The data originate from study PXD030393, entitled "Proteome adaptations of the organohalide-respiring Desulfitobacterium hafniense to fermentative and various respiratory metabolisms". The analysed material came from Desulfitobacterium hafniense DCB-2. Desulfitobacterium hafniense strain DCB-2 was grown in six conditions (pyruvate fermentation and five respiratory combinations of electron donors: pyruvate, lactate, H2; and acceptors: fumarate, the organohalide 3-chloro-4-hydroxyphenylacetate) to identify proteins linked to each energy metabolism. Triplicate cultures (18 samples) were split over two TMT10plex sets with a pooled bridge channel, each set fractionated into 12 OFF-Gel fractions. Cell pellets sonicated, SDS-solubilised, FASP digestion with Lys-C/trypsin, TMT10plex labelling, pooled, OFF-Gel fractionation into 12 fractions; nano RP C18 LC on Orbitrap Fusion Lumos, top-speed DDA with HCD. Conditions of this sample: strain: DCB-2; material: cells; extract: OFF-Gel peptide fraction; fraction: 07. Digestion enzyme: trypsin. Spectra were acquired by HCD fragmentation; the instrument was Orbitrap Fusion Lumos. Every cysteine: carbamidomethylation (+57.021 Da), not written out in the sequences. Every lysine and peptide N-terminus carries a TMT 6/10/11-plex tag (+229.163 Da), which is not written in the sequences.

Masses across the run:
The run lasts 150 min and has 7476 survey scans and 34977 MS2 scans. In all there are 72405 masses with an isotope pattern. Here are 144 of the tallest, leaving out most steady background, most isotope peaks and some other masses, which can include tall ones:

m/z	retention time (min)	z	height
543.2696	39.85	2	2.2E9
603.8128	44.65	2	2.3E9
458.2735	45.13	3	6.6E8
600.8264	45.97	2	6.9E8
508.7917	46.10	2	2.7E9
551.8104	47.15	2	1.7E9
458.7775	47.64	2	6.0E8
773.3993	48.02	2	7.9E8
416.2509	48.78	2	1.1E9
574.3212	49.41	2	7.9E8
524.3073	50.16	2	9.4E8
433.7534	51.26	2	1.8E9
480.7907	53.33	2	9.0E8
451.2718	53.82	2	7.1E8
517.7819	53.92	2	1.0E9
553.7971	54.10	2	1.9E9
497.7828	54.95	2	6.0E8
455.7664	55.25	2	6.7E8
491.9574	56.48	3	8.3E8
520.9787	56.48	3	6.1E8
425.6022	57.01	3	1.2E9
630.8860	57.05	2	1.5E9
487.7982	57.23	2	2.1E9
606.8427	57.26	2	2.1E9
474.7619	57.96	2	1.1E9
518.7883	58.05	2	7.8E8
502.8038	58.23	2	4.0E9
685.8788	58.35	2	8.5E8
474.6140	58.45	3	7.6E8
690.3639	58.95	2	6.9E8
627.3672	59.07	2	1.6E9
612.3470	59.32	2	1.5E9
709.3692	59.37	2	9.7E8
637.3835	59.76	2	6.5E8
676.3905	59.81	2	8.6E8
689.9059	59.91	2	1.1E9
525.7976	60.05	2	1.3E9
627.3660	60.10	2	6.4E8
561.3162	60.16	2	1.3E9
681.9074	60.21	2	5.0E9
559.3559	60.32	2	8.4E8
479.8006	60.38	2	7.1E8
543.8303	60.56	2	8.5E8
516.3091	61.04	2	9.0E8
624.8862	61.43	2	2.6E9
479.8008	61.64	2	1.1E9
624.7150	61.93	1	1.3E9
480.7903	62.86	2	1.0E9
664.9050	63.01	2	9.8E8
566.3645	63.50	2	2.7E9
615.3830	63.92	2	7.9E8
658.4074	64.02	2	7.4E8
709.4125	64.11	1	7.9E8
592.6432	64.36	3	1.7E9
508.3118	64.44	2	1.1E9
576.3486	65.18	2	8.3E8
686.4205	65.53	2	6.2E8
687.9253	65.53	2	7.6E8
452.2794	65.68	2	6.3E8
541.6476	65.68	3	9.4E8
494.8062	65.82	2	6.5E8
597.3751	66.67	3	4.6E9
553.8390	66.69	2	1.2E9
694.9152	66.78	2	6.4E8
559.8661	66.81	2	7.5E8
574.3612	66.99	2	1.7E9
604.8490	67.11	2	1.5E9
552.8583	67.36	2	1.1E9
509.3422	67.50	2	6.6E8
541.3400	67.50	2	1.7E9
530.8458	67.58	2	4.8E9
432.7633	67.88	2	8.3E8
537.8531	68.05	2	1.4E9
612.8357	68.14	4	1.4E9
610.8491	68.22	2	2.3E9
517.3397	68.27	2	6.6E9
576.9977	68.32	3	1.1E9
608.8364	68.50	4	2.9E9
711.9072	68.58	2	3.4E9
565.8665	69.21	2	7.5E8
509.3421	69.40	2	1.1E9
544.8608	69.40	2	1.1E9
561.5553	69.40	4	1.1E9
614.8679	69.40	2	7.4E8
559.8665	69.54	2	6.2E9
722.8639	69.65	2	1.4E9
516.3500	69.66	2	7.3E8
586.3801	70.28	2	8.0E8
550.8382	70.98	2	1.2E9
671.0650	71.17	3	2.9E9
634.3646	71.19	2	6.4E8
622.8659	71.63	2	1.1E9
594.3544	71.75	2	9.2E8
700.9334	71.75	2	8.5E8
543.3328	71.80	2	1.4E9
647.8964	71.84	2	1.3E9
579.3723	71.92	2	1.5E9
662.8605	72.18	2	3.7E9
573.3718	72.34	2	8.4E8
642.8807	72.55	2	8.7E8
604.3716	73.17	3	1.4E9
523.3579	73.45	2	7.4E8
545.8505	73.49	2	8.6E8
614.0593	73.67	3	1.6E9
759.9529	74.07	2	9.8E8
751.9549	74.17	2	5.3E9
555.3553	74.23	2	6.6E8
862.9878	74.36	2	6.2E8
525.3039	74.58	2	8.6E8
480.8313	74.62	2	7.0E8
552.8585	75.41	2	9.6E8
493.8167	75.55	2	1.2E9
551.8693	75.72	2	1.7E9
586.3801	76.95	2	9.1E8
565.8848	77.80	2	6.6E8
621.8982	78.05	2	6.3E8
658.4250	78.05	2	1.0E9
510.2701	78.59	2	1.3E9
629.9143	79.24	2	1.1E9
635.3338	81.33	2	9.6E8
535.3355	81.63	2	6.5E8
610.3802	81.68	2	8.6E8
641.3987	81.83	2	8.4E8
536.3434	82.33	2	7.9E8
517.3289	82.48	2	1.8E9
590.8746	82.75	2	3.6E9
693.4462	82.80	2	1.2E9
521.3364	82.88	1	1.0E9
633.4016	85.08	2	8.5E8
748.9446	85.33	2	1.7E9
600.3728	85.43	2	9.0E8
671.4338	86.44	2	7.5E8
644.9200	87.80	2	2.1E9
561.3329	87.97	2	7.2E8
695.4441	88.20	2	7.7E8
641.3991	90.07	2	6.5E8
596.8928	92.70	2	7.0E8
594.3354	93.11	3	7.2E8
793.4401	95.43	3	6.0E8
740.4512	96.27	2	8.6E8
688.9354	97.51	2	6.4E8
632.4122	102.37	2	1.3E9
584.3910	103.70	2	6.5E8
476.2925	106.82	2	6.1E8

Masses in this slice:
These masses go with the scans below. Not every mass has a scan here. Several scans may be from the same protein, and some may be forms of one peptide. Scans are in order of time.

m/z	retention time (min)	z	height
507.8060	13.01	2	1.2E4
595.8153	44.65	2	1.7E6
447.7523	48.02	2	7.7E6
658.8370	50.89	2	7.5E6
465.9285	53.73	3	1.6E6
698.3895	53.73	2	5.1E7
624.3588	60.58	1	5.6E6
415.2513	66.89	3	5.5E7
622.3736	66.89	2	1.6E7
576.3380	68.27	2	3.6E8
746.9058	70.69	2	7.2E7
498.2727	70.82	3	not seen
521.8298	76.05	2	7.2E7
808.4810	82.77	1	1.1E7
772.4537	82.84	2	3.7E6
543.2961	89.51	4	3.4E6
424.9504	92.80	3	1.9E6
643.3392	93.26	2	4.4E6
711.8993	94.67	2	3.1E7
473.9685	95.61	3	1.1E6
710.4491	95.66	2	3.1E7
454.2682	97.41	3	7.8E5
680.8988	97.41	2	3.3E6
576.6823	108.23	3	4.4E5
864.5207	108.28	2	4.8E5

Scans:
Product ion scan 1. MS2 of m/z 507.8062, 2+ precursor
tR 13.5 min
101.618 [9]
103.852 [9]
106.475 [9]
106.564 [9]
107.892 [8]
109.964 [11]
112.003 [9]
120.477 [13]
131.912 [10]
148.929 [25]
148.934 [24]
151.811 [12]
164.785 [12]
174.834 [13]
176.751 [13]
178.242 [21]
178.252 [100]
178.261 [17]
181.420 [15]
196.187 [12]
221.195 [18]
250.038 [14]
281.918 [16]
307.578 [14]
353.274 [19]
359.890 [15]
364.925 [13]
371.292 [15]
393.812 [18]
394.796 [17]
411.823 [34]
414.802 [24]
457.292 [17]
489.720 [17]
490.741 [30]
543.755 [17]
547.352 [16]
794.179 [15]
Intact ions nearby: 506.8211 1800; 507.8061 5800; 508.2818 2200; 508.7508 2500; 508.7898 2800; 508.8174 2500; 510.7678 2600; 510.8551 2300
Peak identities: nothing assigned
Proposed peptide: unknown

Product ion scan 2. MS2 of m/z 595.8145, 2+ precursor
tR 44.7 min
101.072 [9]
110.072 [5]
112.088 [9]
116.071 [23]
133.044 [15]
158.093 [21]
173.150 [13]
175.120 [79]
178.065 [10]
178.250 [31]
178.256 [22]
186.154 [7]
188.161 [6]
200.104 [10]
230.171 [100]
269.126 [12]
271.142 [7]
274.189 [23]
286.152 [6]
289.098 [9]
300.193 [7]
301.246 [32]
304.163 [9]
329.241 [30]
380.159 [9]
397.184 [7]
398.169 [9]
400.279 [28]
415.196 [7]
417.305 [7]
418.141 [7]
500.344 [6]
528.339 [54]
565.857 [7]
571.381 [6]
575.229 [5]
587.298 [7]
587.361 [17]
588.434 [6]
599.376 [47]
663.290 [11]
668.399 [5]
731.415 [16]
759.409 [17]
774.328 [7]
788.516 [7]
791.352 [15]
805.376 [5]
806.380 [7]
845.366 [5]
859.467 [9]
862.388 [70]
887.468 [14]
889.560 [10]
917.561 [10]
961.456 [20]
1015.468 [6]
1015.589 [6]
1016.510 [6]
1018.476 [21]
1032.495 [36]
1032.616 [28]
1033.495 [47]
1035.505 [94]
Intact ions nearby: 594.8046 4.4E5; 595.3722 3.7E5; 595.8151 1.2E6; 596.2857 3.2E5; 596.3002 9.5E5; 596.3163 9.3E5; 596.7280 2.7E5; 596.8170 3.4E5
Peak identities: 175.12 y1 +R, 304.16 y2 +E, 663.29 y5 +ACQ, 791.35 y6 +Q, 862.39 y7 +A, 329.24 b1 +V, 400.28 b2 +A, 528.34 b3 +Q, 599.38 b4 +A, 759.41 b5 +C, 887.47 b6 +Q, 1016.51 b7 +E, 158.09 y1-NH3, 286.15 y2-H2O, 415.20 y3-NH3, 575.23 y4-NH3, 774.33 y6-NH3, 845.37 y7-NH3, 301.25 a1, 500.34 a3, 571.38 a4, 731.42 a5, 859.47 a6, 587.30 precursor-NH3 2+, 271.14 int(AQA), 418.14 int(CQE), 101.07 imm Q, 112.09 imm R-NH3, 133.04 imm C(cam), 230.17 intact tag
Proposed peptide: VAQACQER
Confidence: 99%
From: Uncharacterized protein (Dhaf_4840, B8FZ83)

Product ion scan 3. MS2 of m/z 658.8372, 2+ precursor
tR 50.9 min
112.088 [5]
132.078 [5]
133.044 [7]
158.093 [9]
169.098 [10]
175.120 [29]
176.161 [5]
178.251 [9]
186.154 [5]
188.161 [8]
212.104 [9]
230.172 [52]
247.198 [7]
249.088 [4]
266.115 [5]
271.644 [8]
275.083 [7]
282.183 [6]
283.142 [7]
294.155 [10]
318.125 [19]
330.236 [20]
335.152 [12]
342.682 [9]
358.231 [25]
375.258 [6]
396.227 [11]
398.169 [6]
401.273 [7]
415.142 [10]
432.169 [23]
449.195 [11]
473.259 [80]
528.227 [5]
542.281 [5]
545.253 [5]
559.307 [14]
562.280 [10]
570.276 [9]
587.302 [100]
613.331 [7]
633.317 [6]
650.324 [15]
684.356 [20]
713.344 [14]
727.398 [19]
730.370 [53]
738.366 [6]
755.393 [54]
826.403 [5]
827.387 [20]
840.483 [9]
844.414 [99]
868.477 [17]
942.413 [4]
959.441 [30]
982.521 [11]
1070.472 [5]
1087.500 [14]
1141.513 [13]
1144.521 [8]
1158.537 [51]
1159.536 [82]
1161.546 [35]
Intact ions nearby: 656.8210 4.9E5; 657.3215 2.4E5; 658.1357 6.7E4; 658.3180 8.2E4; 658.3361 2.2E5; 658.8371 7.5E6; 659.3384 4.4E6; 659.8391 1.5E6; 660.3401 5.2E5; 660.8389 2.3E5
Peak identities: 175.12 y1 +R, 335.15 y2 +C, 449.20 y3 +N, 562.28 y4 +L, 633.32 y5 +A, 730.37 y6 +P, 844.41 y7 +N, 959.44 y8 +D, 358.23 b1 +Q, 473.26 b2 +D, 587.30 b3 +N, 684.36 b4 +P, 755.39 b5 +A, 868.48 b6 +L, 982.52 b7 +N, 158.09 y1-NH3, 318.13 y2-NH3, 432.17 y3-NH3, 545.25 y4-NH3, 713.34 y6-NH3, 827.39 y7-NH3, 942.41 y8-NH3, 570.28 b3-NH3, 738.37 b5-NH3, 330.24 a1, 559.31 a3, 727.40 a5, 840.48 a6, 650.32 precursor-NH3 2+, 169.10 int(PA), 212.10 int(NP), 275.08 int(NC), 282.18 int(PAL), 283.14 int(NPA), 396.23 int(NPAL), 398.17 int(DNPA), 112.09 imm R-NH3, 133.04 imm C(cam), 230.17 intact tag
Proposed peptide: QDNPALNCR
Confidence: 99%
From: Riboflavin biosynthesis protein RibD (Dhaf_2808, B8FXB3)

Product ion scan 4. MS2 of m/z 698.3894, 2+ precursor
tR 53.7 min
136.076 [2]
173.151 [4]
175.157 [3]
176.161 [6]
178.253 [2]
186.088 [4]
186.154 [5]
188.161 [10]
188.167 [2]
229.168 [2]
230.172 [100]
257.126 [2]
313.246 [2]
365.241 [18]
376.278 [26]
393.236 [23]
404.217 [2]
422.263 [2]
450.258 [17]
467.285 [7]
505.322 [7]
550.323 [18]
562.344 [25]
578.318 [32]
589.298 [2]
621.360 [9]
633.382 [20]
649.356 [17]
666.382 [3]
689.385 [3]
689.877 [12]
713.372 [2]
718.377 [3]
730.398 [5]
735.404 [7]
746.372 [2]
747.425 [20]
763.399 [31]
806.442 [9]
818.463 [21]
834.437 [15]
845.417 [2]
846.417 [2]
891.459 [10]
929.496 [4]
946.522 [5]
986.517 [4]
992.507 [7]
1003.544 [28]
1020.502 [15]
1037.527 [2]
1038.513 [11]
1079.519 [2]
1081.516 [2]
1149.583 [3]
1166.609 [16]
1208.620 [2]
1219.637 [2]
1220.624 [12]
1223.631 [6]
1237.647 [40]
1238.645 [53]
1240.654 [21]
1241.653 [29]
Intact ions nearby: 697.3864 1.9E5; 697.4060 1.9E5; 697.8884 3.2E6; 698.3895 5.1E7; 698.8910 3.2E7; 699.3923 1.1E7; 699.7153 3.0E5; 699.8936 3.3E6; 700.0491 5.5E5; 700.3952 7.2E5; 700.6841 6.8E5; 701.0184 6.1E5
Peak identities: 376.28 y1 +K, 505.32 y2 +E, 562.34 y3 +G, 633.38 y4 +A, 747.43 y5 +N, 818.46 y6 +A, 946.52 y7 +Q, 1003.54 y8 +G, 393.24 b1 +Y, 450.26 b2 +G, 578.32 b3 +Q, 649.36 b4 +A, 763.40 b5 +N, 834.44 b6 +A, 891.46 b7 +G, 1020.50 b8 +E, 730.40 y5-NH3, 929.50 y7-NH3, 986.52 y8-NH3, 746.37 b5-NH3, 365.24 a1, 422.26 a2, 550.32 a3, 621.36 a4, 735.40 a5, 806.44 a6, 992.51 a8, 689.39 precursor-H2O 2+, 689.88 precursor-NH3 2+, 186.09 int(GQ), 257.13 int(GQA), 136.08 imm Y, 230.17 intact tag
Proposed peptide: YGQANAGEK
Confidence: 99%
From: Threonine--tRNA ligase (thrS, B8FZH0)

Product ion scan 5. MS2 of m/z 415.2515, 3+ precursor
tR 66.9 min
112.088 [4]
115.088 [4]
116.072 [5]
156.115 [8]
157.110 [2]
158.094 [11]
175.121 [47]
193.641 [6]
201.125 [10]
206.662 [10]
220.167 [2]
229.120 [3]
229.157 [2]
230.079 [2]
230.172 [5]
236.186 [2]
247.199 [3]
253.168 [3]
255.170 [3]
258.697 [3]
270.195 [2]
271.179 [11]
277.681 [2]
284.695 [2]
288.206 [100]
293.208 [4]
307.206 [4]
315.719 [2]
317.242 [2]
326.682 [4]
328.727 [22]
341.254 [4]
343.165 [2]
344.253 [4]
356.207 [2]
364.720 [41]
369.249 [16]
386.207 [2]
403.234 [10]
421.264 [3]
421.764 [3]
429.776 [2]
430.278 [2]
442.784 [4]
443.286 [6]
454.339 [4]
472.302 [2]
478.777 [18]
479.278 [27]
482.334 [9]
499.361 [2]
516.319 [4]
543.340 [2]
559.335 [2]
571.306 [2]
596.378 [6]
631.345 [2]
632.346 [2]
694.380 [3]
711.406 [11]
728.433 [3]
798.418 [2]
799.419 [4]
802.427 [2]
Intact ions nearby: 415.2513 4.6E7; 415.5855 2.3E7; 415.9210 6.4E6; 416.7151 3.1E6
Peak identities: 175.12 y1 +R, 288.21 y2 +I, 403.23 y3 +D, 516.32 y4 +L, 631.35 y5 +D, 193.64 b1 2+ +R, 499.36 b2 +L, 307.21 b3 2+ +N, 728.43 b4 +D, 364.72 b4 2+, 421.26 b5 2+ +L, 478.78 b6 2+ +D, 157.11 y1-H2O, 158.09 y1-NH3, 270.20 y2-H2O, 271.18 y2-NH3, 386.21 y3-NH3, 482.33 b2-NH3, 596.38 b3-NH3, 711.41 b4-NH3, 356.21 b4-NH3 2+, 201.13 int(DL-CO), 229.12 int(DL), 230.08 int(ND), 343.17 int(LND), 112.09 imm R-NH3, 230.17 intact tag
Proposed peptide: RLNDLDIR
Confidence: 99%
From: Threonine--tRNA ligase (thrS, B8FZH0)

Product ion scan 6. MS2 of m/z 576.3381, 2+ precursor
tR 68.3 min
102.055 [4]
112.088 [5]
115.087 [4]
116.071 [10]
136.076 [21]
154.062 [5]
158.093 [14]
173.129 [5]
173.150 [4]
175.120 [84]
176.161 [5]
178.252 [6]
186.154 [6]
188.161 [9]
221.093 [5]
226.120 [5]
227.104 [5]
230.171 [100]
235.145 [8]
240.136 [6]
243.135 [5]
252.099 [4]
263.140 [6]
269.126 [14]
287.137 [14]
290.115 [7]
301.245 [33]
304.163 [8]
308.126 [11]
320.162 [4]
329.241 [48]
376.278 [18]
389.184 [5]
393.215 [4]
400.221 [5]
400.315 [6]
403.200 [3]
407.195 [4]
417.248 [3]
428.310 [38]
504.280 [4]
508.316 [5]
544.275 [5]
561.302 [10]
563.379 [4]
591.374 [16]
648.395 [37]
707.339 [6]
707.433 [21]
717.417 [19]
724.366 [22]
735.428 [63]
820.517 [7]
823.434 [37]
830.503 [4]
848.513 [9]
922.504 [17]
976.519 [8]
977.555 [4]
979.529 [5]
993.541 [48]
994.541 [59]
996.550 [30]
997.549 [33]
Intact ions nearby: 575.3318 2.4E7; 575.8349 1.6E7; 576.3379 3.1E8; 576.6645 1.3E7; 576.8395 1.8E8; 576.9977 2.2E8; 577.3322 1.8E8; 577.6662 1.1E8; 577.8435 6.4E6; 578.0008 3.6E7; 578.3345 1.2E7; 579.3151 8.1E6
Peak identities: 175.12 y1 +R, 304.16 y2 +E, 417.25 y3 +I, 504.28 y4 +S, 561.30 y5 +G, 724.37 y6 +Y, 823.43 y7 +V, 329.24 b1 +V, 428.31 b2 +V, 591.37 b3 +Y, 648.40 b4 +G, 735.43 b5 +S, 848.51 b6 +I, 977.56 b7 +E, 158.09 y1-NH3, 287.14 y2-NH3, 400.22 y3-NH3, 544.28 y5-NH3, 707.34 y6-NH3, 717.42 b5-H2O, 830.50 b6-H2O, 301.25 a1, 400.32 a2, 563.38 a3, 707.43 a5, 820.52 a6, 221.09 int(YG), 235.15 int(VY-CO), 243.14 int(IE), 263.14 int(VY), 290.12 int(YGS-H2O), 308.13 int(YGS), 320.16 int(VYG), 407.20 int(VYGS), 102.06 imm E, 112.09 imm R-NH3, 136.08 imm Y, 230.17 intact tag
Proposed peptide: VVYGSIER
Confidence: 99%
From: Threonine--tRNA ligase (thrS, B8FZH0)

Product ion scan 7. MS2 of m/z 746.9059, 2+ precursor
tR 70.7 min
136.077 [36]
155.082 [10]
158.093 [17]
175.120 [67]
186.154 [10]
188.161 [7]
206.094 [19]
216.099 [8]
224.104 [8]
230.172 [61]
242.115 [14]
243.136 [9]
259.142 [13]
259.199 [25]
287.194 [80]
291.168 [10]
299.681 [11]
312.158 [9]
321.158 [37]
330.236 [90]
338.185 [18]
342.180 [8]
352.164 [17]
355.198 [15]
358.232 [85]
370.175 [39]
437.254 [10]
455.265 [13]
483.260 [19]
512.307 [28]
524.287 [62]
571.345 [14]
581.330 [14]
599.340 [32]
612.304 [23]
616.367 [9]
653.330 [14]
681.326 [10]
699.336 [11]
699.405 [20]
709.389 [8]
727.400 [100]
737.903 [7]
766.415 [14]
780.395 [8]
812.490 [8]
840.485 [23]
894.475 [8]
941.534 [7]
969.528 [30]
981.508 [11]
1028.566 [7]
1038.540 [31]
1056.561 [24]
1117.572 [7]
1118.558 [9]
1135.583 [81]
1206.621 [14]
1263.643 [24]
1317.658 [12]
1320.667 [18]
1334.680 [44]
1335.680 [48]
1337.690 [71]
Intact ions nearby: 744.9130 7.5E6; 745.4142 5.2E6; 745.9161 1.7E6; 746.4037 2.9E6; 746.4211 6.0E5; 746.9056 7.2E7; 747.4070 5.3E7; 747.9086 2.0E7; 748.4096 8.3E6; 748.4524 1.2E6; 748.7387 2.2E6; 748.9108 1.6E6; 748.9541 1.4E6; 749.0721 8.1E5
Peak identities: 175.12 y1 +R, 338.19 y2 +Y, 437.25 y3 +V, 524.29 y4 +S, 653.33 y5 +E, 766.42 y6 +L, 894.48 y7 +Q, 981.51 y8 +S, 1135.58 y10 +PG, 1206.62 y11 +A, 287.19 b1 +G, 358.23 b2 +A, 512.31 b4 +PG, 599.34 b5 +S, 727.40 b6 +Q, 840.49 b7 +L, 969.53 b8 +E, 1056.56 b9 +S, 158.09 y1-NH3, 321.16 y2-NH3, 1117.57 y10-H2O, 1118.56 y10-NH3, 581.33 b5-H2O, 709.39 b6-H2O, 259.20 a1, 330.24 a2, 571.35 a5, 699.41 a6, 812.49 a7, 941.53 a8, 1028.57 a9, 737.90 precursor-H2O 2+, 155.08 int(PG), 216.10 int(SQ), 224.10 int(PGS-H2O), 242.12 int(PGS), 243.14 int(LE), 370.18 int(PGSQ), 483.26 int(PGSQL), 612.30 int(PGSQLE), 136.08 imm Y, 230.17 intact tag
Proposed peptide: GAPGSQLESVYR
Confidence: 99%
From: Cobyrinic acid ac-diamide synthase (Dhaf_2799, B8FXA4)

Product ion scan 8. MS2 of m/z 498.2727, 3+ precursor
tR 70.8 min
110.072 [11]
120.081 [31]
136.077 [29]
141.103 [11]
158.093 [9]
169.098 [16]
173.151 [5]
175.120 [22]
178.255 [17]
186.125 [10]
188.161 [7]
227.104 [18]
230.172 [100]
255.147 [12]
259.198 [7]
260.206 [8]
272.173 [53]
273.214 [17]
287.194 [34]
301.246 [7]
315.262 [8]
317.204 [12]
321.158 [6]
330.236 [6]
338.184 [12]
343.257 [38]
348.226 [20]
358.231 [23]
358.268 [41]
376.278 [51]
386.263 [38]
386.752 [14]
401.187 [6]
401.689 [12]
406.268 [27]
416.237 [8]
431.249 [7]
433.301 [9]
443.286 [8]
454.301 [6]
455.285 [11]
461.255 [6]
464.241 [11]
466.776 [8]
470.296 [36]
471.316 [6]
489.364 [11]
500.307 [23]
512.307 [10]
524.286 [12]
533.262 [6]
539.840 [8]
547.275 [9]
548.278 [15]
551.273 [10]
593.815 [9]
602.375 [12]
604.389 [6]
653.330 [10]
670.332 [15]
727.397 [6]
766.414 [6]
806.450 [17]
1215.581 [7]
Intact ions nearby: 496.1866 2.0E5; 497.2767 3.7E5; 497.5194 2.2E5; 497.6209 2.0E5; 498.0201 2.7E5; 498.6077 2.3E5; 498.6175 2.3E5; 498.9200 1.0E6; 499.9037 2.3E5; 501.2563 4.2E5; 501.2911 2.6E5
Same neutral mass as scan 7, at another charge and at about the same time. The peaks in common include that scan's b2, b4, b6, y1, y2, y4, y5 and y6.
Peak identities: 175.12 y1 +R, 338.18 y2 +Y, 524.29 y4 +SV, 653.33 y5 +E, 766.41 y6 +L, 287.19 b1 +G, 358.23 b2 +A, 455.29 b3 +P, 512.31 b4 +G, 727.40 b6 +SQ, 158.09 y1-NH3, 321.16 y2-NH3, 259.20 a1, 330.24 a2, 136.08 imm Y, 230.17 intact tag
Proposed peptide: GAPGSQLESVYR
Confidence: 99%
From: Cobyrinic acid ac-diamide synthase (Dhaf_2799, B8FXA4)

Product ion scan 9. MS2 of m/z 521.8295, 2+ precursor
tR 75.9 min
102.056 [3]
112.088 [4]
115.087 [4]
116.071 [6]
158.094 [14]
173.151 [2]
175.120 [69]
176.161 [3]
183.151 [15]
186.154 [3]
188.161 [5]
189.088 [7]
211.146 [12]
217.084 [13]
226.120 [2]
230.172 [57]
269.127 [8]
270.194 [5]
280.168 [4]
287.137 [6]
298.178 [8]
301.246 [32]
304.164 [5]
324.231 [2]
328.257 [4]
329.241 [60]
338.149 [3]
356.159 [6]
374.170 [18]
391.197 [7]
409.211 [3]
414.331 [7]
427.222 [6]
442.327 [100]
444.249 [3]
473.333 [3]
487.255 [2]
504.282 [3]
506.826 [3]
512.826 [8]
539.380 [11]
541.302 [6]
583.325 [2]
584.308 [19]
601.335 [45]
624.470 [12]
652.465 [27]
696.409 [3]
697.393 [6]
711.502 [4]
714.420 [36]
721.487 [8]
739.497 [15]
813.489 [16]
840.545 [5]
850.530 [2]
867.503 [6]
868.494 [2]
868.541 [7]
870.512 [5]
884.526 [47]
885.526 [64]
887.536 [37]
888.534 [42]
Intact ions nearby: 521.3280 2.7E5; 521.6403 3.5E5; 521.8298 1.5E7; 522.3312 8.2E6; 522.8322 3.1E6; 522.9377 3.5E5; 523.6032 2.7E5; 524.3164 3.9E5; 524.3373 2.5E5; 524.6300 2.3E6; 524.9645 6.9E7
Peak identities: 175.12 y1 +R, 304.16 y2 +E, 391.20 y3 +S, 504.28 y4 +I, 601.34 y5 +P, 714.42 y6 +L, 329.24 b1 +V, 442.33 b2 +L, 539.38 b3 +P, 652.47 b4 +I, 739.50 b5 +S, 868.54 b6 +E, 158.09 y1-NH3, 287.14 y2-NH3, 374.17 y3-NH3, 487.26 y4-NH3, 583.33 y5-H2O, 584.31 y5-NH3, 696.41 y6-H2O, 697.39 y6-NH3, 721.49 b5-H2O, 850.53 b6-H2O, 301.25 a1, 414.33 a2, 624.47 a4, 711.50 a5, 840.55 a6, 512.83 precursor-H2O 2+, 183.15 int(LP-CO), 189.09 int(SE-CO), 211.15 int(LP), 217.08 int(SE), 280.17 int(PIS-H2O), 298.18 int(PIS), 324.23 int(LPI), 427.22 int(PISE), 102.06 imm E, 112.09 imm R-NH3, 230.17 intact tag
Proposed peptide: VLPISER
Confidence: 99%
From: Threonine--tRNA ligase (thrS, B8FZH0)

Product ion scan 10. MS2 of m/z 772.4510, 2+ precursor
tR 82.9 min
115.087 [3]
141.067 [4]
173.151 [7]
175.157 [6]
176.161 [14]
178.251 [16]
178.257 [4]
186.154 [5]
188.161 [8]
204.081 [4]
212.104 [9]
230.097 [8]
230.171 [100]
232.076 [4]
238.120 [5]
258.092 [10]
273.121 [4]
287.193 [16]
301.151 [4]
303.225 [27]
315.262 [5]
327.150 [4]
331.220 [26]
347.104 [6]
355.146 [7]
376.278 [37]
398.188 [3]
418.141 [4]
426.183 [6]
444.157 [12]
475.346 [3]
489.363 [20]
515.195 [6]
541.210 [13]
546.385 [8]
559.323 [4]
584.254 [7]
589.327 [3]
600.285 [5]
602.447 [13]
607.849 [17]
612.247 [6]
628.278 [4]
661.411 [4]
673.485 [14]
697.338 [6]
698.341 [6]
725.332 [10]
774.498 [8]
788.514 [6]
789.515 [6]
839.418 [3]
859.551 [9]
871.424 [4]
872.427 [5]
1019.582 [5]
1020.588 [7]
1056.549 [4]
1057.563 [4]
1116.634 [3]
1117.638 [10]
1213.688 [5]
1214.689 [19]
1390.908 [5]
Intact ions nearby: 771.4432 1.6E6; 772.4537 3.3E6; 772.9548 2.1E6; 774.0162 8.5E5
Peak identities: 376.28 y1 +K, 489.36 y2 +I, 602.45 y3 +L, 673.49 y4 +A, 788.51 y5 +D, 859.55 y6 +A, 1019.58 y7 +C, 1116.63 y8 +P, 1213.69 y9 +P, 331.22 b1 +T, 871.42 b6, 303.23 a1, 347.10 int(CAD), 355.15 int(PPC), 418.14 int(CADA), 426.18 int(PPCA), 444.16 int(PCAD), 515.20 int(PCADA), 541.21 int(PPCAD), 612.25 int(PPCADA), 628.28 int(PCADAL), 230.17 intact tag
Proposed peptide: TPPCADALIK
Confidence: 99%
From: Riboflavin biosynthesis protein RibD (Dhaf_2808, B8FXB3)

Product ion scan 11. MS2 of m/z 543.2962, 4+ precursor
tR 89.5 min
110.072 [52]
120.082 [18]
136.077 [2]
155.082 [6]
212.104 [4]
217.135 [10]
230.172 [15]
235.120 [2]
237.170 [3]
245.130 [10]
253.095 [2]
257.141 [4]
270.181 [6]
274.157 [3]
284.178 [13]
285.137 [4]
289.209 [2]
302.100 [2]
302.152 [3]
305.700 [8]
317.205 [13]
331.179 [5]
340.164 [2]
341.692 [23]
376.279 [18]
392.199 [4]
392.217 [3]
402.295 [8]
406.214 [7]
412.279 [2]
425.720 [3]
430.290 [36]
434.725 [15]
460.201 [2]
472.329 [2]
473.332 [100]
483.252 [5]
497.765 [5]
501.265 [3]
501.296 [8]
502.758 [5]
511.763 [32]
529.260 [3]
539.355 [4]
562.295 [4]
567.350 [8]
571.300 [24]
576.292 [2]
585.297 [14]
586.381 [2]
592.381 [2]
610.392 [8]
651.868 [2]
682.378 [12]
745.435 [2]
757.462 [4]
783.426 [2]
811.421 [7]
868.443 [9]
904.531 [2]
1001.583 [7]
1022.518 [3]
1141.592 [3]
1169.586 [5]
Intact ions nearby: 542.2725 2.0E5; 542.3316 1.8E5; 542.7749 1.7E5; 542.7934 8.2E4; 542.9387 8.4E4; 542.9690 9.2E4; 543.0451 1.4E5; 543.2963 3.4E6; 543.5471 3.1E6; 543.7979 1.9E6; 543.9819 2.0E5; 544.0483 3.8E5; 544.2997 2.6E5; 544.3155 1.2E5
Peak identities: 376.28 y1 +K, 473.33 y2 +P, 237.17 y2 2+, 610.39 y3 +H, 305.70 y3 2+, 757.46 y4 +F, 904.53 y5 +F, 1001.58 y6 +P, 501.30 y6 2+, 651.87 y9 2+ +PGF, 317.21 b1 +S, 430.29 b2 +L, 567.35 b3 +H, 284.18 b3 2+, 682.38 b4 +D, 341.69 b4 2+, 811.42 b5 +E, 406.21 b5 2+, 868.44 b6 +G, 434.73 b6 2+, 483.25 b7 2+ +P, 1022.52 b8 +G, 511.76 b8 2+, 1169.59 b9 +F, 585.30 b9 2+, 592.38 y3-H2O, 412.28 b2-H2O, 425.72 b6-H2O 2+, 502.76 b8-H2O 2+, 576.29 b9-H2O 2+, 289.21 a1, 402.30 a2, 539.36 a3, 783.43 a5, 1141.59 a9, 155.08 int(GP), 212.10 int(GPG), 217.14 int(FP-CO), 235.12 int(HP), 245.13 int(FP), 253.10 int(HD), 257.14 int(FH-CO), 285.14 int(FH), 302.10 int(DEG), 302.15 int(PGF), 392.20 int(FPF), 529.26 int(PFFH), 110.07 imm H, 120.08 imm F, 230.17 intact tag
Proposed peptide: SLHDEGPGFPFFHPK
Confidence: 99%
From: Threonine--tRNA ligase (thrS, B8FZH0)

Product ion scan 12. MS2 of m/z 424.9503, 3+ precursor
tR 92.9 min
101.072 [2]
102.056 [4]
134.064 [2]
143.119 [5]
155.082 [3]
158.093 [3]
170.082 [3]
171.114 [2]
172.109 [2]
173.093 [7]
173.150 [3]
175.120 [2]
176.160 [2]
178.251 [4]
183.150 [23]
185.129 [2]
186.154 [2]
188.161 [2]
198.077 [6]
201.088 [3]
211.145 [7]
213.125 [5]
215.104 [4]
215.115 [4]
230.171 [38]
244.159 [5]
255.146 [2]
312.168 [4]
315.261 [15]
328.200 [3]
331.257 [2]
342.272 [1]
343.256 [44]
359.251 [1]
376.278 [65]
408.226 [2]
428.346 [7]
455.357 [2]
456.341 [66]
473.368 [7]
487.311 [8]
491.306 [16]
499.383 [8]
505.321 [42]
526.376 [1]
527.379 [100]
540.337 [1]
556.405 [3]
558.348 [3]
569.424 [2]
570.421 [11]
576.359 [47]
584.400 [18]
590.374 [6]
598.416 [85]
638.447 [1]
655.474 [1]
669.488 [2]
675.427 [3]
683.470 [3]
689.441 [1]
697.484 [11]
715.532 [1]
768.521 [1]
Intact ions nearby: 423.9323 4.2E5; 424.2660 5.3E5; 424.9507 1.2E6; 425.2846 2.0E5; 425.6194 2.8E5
Peak identities: 376.28 y1 +K, 505.32 y2 +E, 576.36 y3 +A, 675.43 y4 +V, 343.26 b1 +L, 456.34 b2 +L, 527.38 b3 +A, 598.42 b4 +A, 697.48 b5 +V, 768.52 b6 +A, 359.25 y1-NH3, 487.31 y2-H2O, 244.16 y2-H2O 2+, 558.35 y3-H2O, 315.26 a1, 428.35 a2, 499.38 a3, 570.42 a4, 669.49 a5, 143.12 int(AV-CO), 171.11 int(AV), 173.09 int(AE-CO), 185.13 int(LA), 201.09 int(AE), 102.06 imm E, 230.17 intact tag
Proposed peptide: LLAAVAEK
Confidence: 99%
From: CRISPR-associated protein, CT1132 family (Dhaf_3938, B8FSG4)

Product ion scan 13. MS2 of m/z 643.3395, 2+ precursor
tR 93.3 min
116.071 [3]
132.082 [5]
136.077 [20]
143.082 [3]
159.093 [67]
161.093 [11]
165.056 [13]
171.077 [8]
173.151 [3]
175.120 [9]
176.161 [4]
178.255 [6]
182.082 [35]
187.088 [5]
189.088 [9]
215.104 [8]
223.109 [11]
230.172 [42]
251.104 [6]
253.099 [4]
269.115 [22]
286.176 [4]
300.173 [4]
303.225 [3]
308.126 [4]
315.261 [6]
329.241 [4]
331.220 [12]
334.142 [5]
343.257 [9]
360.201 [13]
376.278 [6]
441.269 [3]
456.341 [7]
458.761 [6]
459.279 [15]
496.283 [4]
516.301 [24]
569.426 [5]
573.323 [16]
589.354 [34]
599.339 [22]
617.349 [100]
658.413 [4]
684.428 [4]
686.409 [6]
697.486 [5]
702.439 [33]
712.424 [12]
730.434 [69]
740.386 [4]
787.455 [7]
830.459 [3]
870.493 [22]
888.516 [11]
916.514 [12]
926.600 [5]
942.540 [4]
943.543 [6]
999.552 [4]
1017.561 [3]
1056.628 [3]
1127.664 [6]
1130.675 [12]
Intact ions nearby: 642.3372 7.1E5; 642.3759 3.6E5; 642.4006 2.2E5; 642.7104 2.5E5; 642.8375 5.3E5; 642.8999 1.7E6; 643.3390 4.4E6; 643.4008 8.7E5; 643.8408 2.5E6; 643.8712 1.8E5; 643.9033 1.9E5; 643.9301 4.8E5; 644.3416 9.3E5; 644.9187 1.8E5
Peak identities: 182.08 y1 +Y, 269.12 y2 +S, 331.22 b1 +T, 459.28 b2 +Q, 516.30 b3 +G, 617.35 b4 +T, 730.43 b5 +I, 916.51 b6 +W, 1017.56 b7 +T, 251.10 y2-H2O, 441.27 b2-H2O, 599.34 b4-H2O, 712.42 b5-H2O, 999.55 b7-H2O, 303.23 a1, 589.35 a4, 702.44 a5, 888.52 a6, 161.09 int(TS-CO), 171.08 int(TS-H2O), 189.09 int(TS), 300.17 int(IW), 136.08 imm Y, 159.09 imm W, 230.17 intact tag
Proposed peptide: TQGTIWTSY
Confidence: 99%
From: CRISPR-associated protein, CT1132 family (Dhaf_3938, B8FSG4)

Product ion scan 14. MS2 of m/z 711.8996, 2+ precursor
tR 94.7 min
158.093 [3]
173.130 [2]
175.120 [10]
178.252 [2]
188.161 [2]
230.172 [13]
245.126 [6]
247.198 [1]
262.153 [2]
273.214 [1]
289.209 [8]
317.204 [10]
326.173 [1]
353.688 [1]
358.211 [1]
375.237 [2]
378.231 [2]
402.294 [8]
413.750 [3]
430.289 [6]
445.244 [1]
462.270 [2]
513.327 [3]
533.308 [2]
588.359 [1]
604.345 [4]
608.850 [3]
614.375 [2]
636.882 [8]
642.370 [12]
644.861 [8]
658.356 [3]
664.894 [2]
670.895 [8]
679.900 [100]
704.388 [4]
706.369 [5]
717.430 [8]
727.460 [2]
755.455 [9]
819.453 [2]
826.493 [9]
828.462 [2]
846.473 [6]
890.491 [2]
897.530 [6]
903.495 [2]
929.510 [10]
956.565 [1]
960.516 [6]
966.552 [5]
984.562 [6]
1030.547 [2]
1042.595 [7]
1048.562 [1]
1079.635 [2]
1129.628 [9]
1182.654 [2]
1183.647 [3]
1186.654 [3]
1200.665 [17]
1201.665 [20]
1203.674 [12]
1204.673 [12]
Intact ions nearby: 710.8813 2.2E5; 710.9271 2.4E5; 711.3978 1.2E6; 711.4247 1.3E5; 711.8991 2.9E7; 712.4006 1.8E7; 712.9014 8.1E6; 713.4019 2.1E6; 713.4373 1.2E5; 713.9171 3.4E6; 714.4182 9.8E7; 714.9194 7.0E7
Peak identities: 175.12 y1 +R, 262.15 y2 +S, 375.24 y3 +I, 462.27 y4 +S, 533.31 y5 +A, 604.35 y6 +A, 717.43 y7 +L, 846.47 y8 +E, 317.20 b1 +S, 430.29 b2 +L, 706.37 b4 +M[Oxidation]E, 819.45 b5 +L, 890.49 b6 +A, 1048.56 b8 +AS, 158.09 y1-NH3, 245.13 y2-NH3, 358.21 y3-NH3, 445.24 y4-NH3, 828.46 y8-H2O, 929.51 y9-CH4SO, 1042.60 y10-CH4SO, 513.33 b3-CH4SO, 642.37 b4-CH4SO, 755.46 b5-CH4SO, 826.49 b6-CH4SO, 897.53 b7-CH4SO, 984.56 b8-CH4SO, 1030.55 b8-H2O, 289.21 a1, 402.29 a2, 679.90 precursor-CH4SO 2+, 230.17 intact tag
Proposed peptide: SLM[Oxidation]ELAASISR
Confidence: 99%
From: Threonine--tRNA ligase (thrS, B8FZH0)

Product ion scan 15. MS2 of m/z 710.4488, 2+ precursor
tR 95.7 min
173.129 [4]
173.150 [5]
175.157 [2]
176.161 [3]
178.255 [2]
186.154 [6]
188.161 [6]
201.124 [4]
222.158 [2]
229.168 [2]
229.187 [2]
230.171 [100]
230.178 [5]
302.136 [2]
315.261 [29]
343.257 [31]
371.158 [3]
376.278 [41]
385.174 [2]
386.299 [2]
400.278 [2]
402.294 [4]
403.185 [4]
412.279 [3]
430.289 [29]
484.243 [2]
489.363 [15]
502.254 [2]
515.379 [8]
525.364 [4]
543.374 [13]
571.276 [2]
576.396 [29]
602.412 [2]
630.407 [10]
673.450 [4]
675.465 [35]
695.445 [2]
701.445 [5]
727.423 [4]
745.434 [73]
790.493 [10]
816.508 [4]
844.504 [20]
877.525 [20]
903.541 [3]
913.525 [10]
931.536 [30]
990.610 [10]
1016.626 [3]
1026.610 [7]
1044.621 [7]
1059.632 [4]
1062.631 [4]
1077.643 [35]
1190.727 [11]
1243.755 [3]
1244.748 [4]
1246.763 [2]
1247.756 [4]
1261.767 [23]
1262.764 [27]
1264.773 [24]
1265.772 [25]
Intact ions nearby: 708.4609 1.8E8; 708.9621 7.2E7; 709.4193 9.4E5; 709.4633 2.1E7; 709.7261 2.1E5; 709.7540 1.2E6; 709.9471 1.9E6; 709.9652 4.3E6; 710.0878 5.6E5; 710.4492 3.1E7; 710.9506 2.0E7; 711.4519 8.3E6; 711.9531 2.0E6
Peak identities: 376.28 y1 +K, 489.36 y2 +I, 576.40 y3 +S, 675.47 y4 +V, 790.49 y5 +D, 877.53 y6 +S, 990.61 y7 +L, 1077.64 y8 +S, 343.26 b1 +I, 430.29 b2 +S, 543.37 b3 +L, 630.41 b4 +S, 745.43 b5 +D, 844.50 b6 +V, 931.54 b7 +S, 1044.62 b8 +I, 1059.63 y8-H2O, 412.28 b2-H2O, 525.36 b3-H2O, 727.42 b5-H2O, 913.53 b7-H2O, 1026.61 b8-H2O, 315.26 a1, 402.29 a2, 515.38 a3, 602.41 a4, 816.51 a6, 903.54 a7, 1016.63 a8, 701.45 precursor-H2O 2+, 173.13 int(SL-CO), 201.12 int(SL), 302.14 int(SDV), 403.19 int(SLSD), 230.17 intact tag
Proposed peptide: ISLSDVSIK
Confidence: 99%
From: CRISPR-associated protein, CT1132 family (Dhaf_3938, B8FSG4)

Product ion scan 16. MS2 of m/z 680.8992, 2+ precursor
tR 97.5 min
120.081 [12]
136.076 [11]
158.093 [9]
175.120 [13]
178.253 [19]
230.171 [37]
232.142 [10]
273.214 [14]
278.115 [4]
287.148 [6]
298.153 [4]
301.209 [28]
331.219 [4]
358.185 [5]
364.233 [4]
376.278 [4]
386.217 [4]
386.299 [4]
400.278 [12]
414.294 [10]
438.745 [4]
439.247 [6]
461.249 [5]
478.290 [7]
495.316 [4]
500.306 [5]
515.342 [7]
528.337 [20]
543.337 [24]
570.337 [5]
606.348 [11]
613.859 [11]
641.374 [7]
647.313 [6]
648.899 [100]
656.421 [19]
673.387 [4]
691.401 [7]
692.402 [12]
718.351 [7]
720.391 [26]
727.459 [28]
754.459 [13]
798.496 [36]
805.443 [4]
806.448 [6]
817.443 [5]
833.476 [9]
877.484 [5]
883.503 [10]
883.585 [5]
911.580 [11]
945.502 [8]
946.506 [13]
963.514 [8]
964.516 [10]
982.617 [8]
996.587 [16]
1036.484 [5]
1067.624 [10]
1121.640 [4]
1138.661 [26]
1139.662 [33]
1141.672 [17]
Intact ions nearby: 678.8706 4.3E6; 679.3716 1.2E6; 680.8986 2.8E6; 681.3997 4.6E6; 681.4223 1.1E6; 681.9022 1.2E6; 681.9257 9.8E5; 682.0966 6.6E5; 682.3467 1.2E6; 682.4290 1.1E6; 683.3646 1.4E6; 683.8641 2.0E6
Peak identities: 175.12 y1 +R, 232.14 y2 +G, 301.21 b1 +A, 414.29 b2 +L, 543.34 b3 +E, 656.42 b4 +L, 727.46 b5 +A, 798.50 b6 +A, 911.58 b7 +L, 982.62 b8 +A, 158.09 y1-NH3, 386.22 y4-CH4SO, 570.34 y6-CH4SO, 641.37 y7-CH4SO, 754.46 y8-CH4SO, 883.50 y9-CH4SO, 996.59 y10-CH4SO, 273.21 a1, 386.30 a2, 515.34 a3, 883.59 a7, 648.90 precursor-CH4SO 2+, 230.17 intact tag
Proposed peptide: ALELAALAM[Oxidation]GR
Confidence: 99%
From: Riboflavin biosynthesis protein RibD (Dhaf_2808, B8FXB3)

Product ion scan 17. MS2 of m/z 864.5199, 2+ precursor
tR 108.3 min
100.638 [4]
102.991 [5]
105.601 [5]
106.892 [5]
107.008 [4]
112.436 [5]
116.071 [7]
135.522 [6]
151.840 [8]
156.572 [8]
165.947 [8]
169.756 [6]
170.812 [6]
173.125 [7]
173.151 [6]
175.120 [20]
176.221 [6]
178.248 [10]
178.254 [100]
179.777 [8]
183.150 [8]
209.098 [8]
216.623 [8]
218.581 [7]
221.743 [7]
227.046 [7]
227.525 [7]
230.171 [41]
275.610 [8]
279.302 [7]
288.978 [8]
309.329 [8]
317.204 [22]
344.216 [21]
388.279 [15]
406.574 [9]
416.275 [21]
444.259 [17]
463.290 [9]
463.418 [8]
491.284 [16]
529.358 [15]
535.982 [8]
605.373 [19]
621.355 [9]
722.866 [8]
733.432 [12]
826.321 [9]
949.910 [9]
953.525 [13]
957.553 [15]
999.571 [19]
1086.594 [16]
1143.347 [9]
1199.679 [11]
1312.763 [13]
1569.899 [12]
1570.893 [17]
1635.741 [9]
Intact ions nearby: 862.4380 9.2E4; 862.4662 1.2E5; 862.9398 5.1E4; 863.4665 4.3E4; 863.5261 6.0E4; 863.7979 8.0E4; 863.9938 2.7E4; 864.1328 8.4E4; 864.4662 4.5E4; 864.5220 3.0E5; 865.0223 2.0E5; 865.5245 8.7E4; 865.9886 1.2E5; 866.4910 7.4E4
Peak identities: 175.12 y1 +R, 957.55 y11, 1086.59 y12 +E, 1199.68 y13 +L, 1312.76 y14 +L, 317.20 b1 +S, 416.28 b2 +V, 529.36 b3 +L, 999.57 b9, 388.28 a2, 230.17 intact tag
Proposed peptide: SVLLEGGGGLAGSLLR
Confidence: 90%
From: Riboflavin biosynthesis protein RibD (Dhaf_2808, B8FXB3)

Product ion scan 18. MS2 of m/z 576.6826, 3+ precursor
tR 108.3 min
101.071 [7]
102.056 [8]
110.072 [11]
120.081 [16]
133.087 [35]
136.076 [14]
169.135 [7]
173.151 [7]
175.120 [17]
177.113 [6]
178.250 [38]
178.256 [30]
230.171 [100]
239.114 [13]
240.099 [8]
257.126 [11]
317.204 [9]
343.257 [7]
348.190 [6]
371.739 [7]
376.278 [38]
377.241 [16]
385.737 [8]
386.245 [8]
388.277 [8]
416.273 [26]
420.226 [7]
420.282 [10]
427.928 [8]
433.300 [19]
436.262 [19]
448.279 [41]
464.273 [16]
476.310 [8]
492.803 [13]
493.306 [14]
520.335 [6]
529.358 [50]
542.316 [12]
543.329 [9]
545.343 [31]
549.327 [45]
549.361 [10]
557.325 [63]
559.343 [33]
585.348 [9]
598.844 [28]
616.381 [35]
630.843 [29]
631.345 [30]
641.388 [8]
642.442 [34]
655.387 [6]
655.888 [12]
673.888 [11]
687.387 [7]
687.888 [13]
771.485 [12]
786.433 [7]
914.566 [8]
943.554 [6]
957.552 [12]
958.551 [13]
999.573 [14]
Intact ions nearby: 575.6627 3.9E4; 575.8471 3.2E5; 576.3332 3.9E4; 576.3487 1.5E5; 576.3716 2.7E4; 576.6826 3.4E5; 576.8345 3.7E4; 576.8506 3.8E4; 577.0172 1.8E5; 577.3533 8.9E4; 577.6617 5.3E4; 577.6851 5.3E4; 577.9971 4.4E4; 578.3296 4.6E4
Same neutral mass as scan 17, in a different charge state and at about the same time. Shared peaks include that scan's b1, b2, b3, b9, y1 and y11.
Peak identities: 175.12 y1 +R, 545.34 y5, 616.38 y6 +A, 957.55 y11, 317.20 b1 +S, 416.27 b2 +V, 529.36 b3 +L, 642.44 b4 +L, 771.49 b5 +E, 999.57 b9, 388.28 a2, 102.06 imm E, 230.17 intact tag, 958.55 y11 13C
Proposed peptide: SVLLEGGGGLAGSLLR
Confidence: 99%
From: Riboflavin biosynthesis protein RibD (Dhaf_2808, B8FXB3)

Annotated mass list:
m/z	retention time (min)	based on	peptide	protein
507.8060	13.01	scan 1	unknown	-
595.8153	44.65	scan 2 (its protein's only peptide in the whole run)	VAQACQER	Uncharacterized protein (B8FZ83) (rests on one peptide)
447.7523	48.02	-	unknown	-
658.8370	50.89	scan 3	QDNPALNCR	Riboflavin biosynthesis protein RibD (B8FXB3)
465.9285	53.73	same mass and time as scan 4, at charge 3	YGQANAGEK	thrS
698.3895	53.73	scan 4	YGQANAGEK	thrS
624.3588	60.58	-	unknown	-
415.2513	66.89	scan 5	RLNDLDIR	thrS
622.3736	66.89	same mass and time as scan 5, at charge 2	RLNDLDIR	thrS
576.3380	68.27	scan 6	VVYGSIER	thrS
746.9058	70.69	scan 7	GAPGSQLESVYR	Cobyrinic acid ac-diamide synthase (B8FXA4)
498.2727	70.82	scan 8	GAPGSQLESVYR	Cobyrinic acid ac-diamide synthase (B8FXA4)
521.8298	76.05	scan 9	VLPISER	thrS
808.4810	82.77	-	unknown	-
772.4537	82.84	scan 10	TPPCADALIK	Riboflavin biosynthesis protein RibD (B8FXB3)
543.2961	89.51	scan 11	SLHDEGPGFPFFHPK	thrS
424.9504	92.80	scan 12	LLAAVAEK	CRISPR-associated protein, CT1132 family (B8FSG4)
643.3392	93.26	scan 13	TQGTIWTSY	CRISPR-associated protein, CT1132 family (B8FSG4)
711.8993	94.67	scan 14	SLM[Oxidation]ELAASISR	thrS
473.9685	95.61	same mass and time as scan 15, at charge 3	ISLSDVSIK	CRISPR-associated protein, CT1132 family (B8FSG4)
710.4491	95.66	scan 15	ISLSDVSIK	CRISPR-associated protein, CT1132 family (B8FSG4)
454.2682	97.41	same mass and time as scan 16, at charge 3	ALELAALAM[Oxidation]GR	Riboflavin biosynthesis protein RibD (B8FXB3)
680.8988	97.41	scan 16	ALELAALAM[Oxidation]GR	Riboflavin biosynthesis protein RibD (B8FXB3)
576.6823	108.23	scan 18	SVLLEGGGGLAGSLLR	Riboflavin biosynthesis protein RibD (B8FXB3)
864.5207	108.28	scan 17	SVLLEGGGGLAGSLLR	Riboflavin biosynthesis protein RibD (B8FXB3)

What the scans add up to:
- Scans 3, 10, 16, 17 and 18: 4 peptides of Riboflavin biosynthesis protein RibD (Dhaf_2808, B8FXB3). These scans cover residues 11-21, 82-91, 200-208 and 290-305 of its 365 residues.
- Scans 4, 5, 6, 9, 11 and 14: 6 peptides of Threonine--tRNA ligase (thrS, B8FZH0). These scans cover residues 20-30, 255-269, 512-519, 543-549, 560-567 and 610-618 of its 639 residues.
- Scans 12, 13 and 15: 3 peptides of CRISPR-associated protein, CT1132 family (Dhaf_3938, B8FSG4). These scans cover residues 38-46, 169-177 and 280-287 of its 316 residues.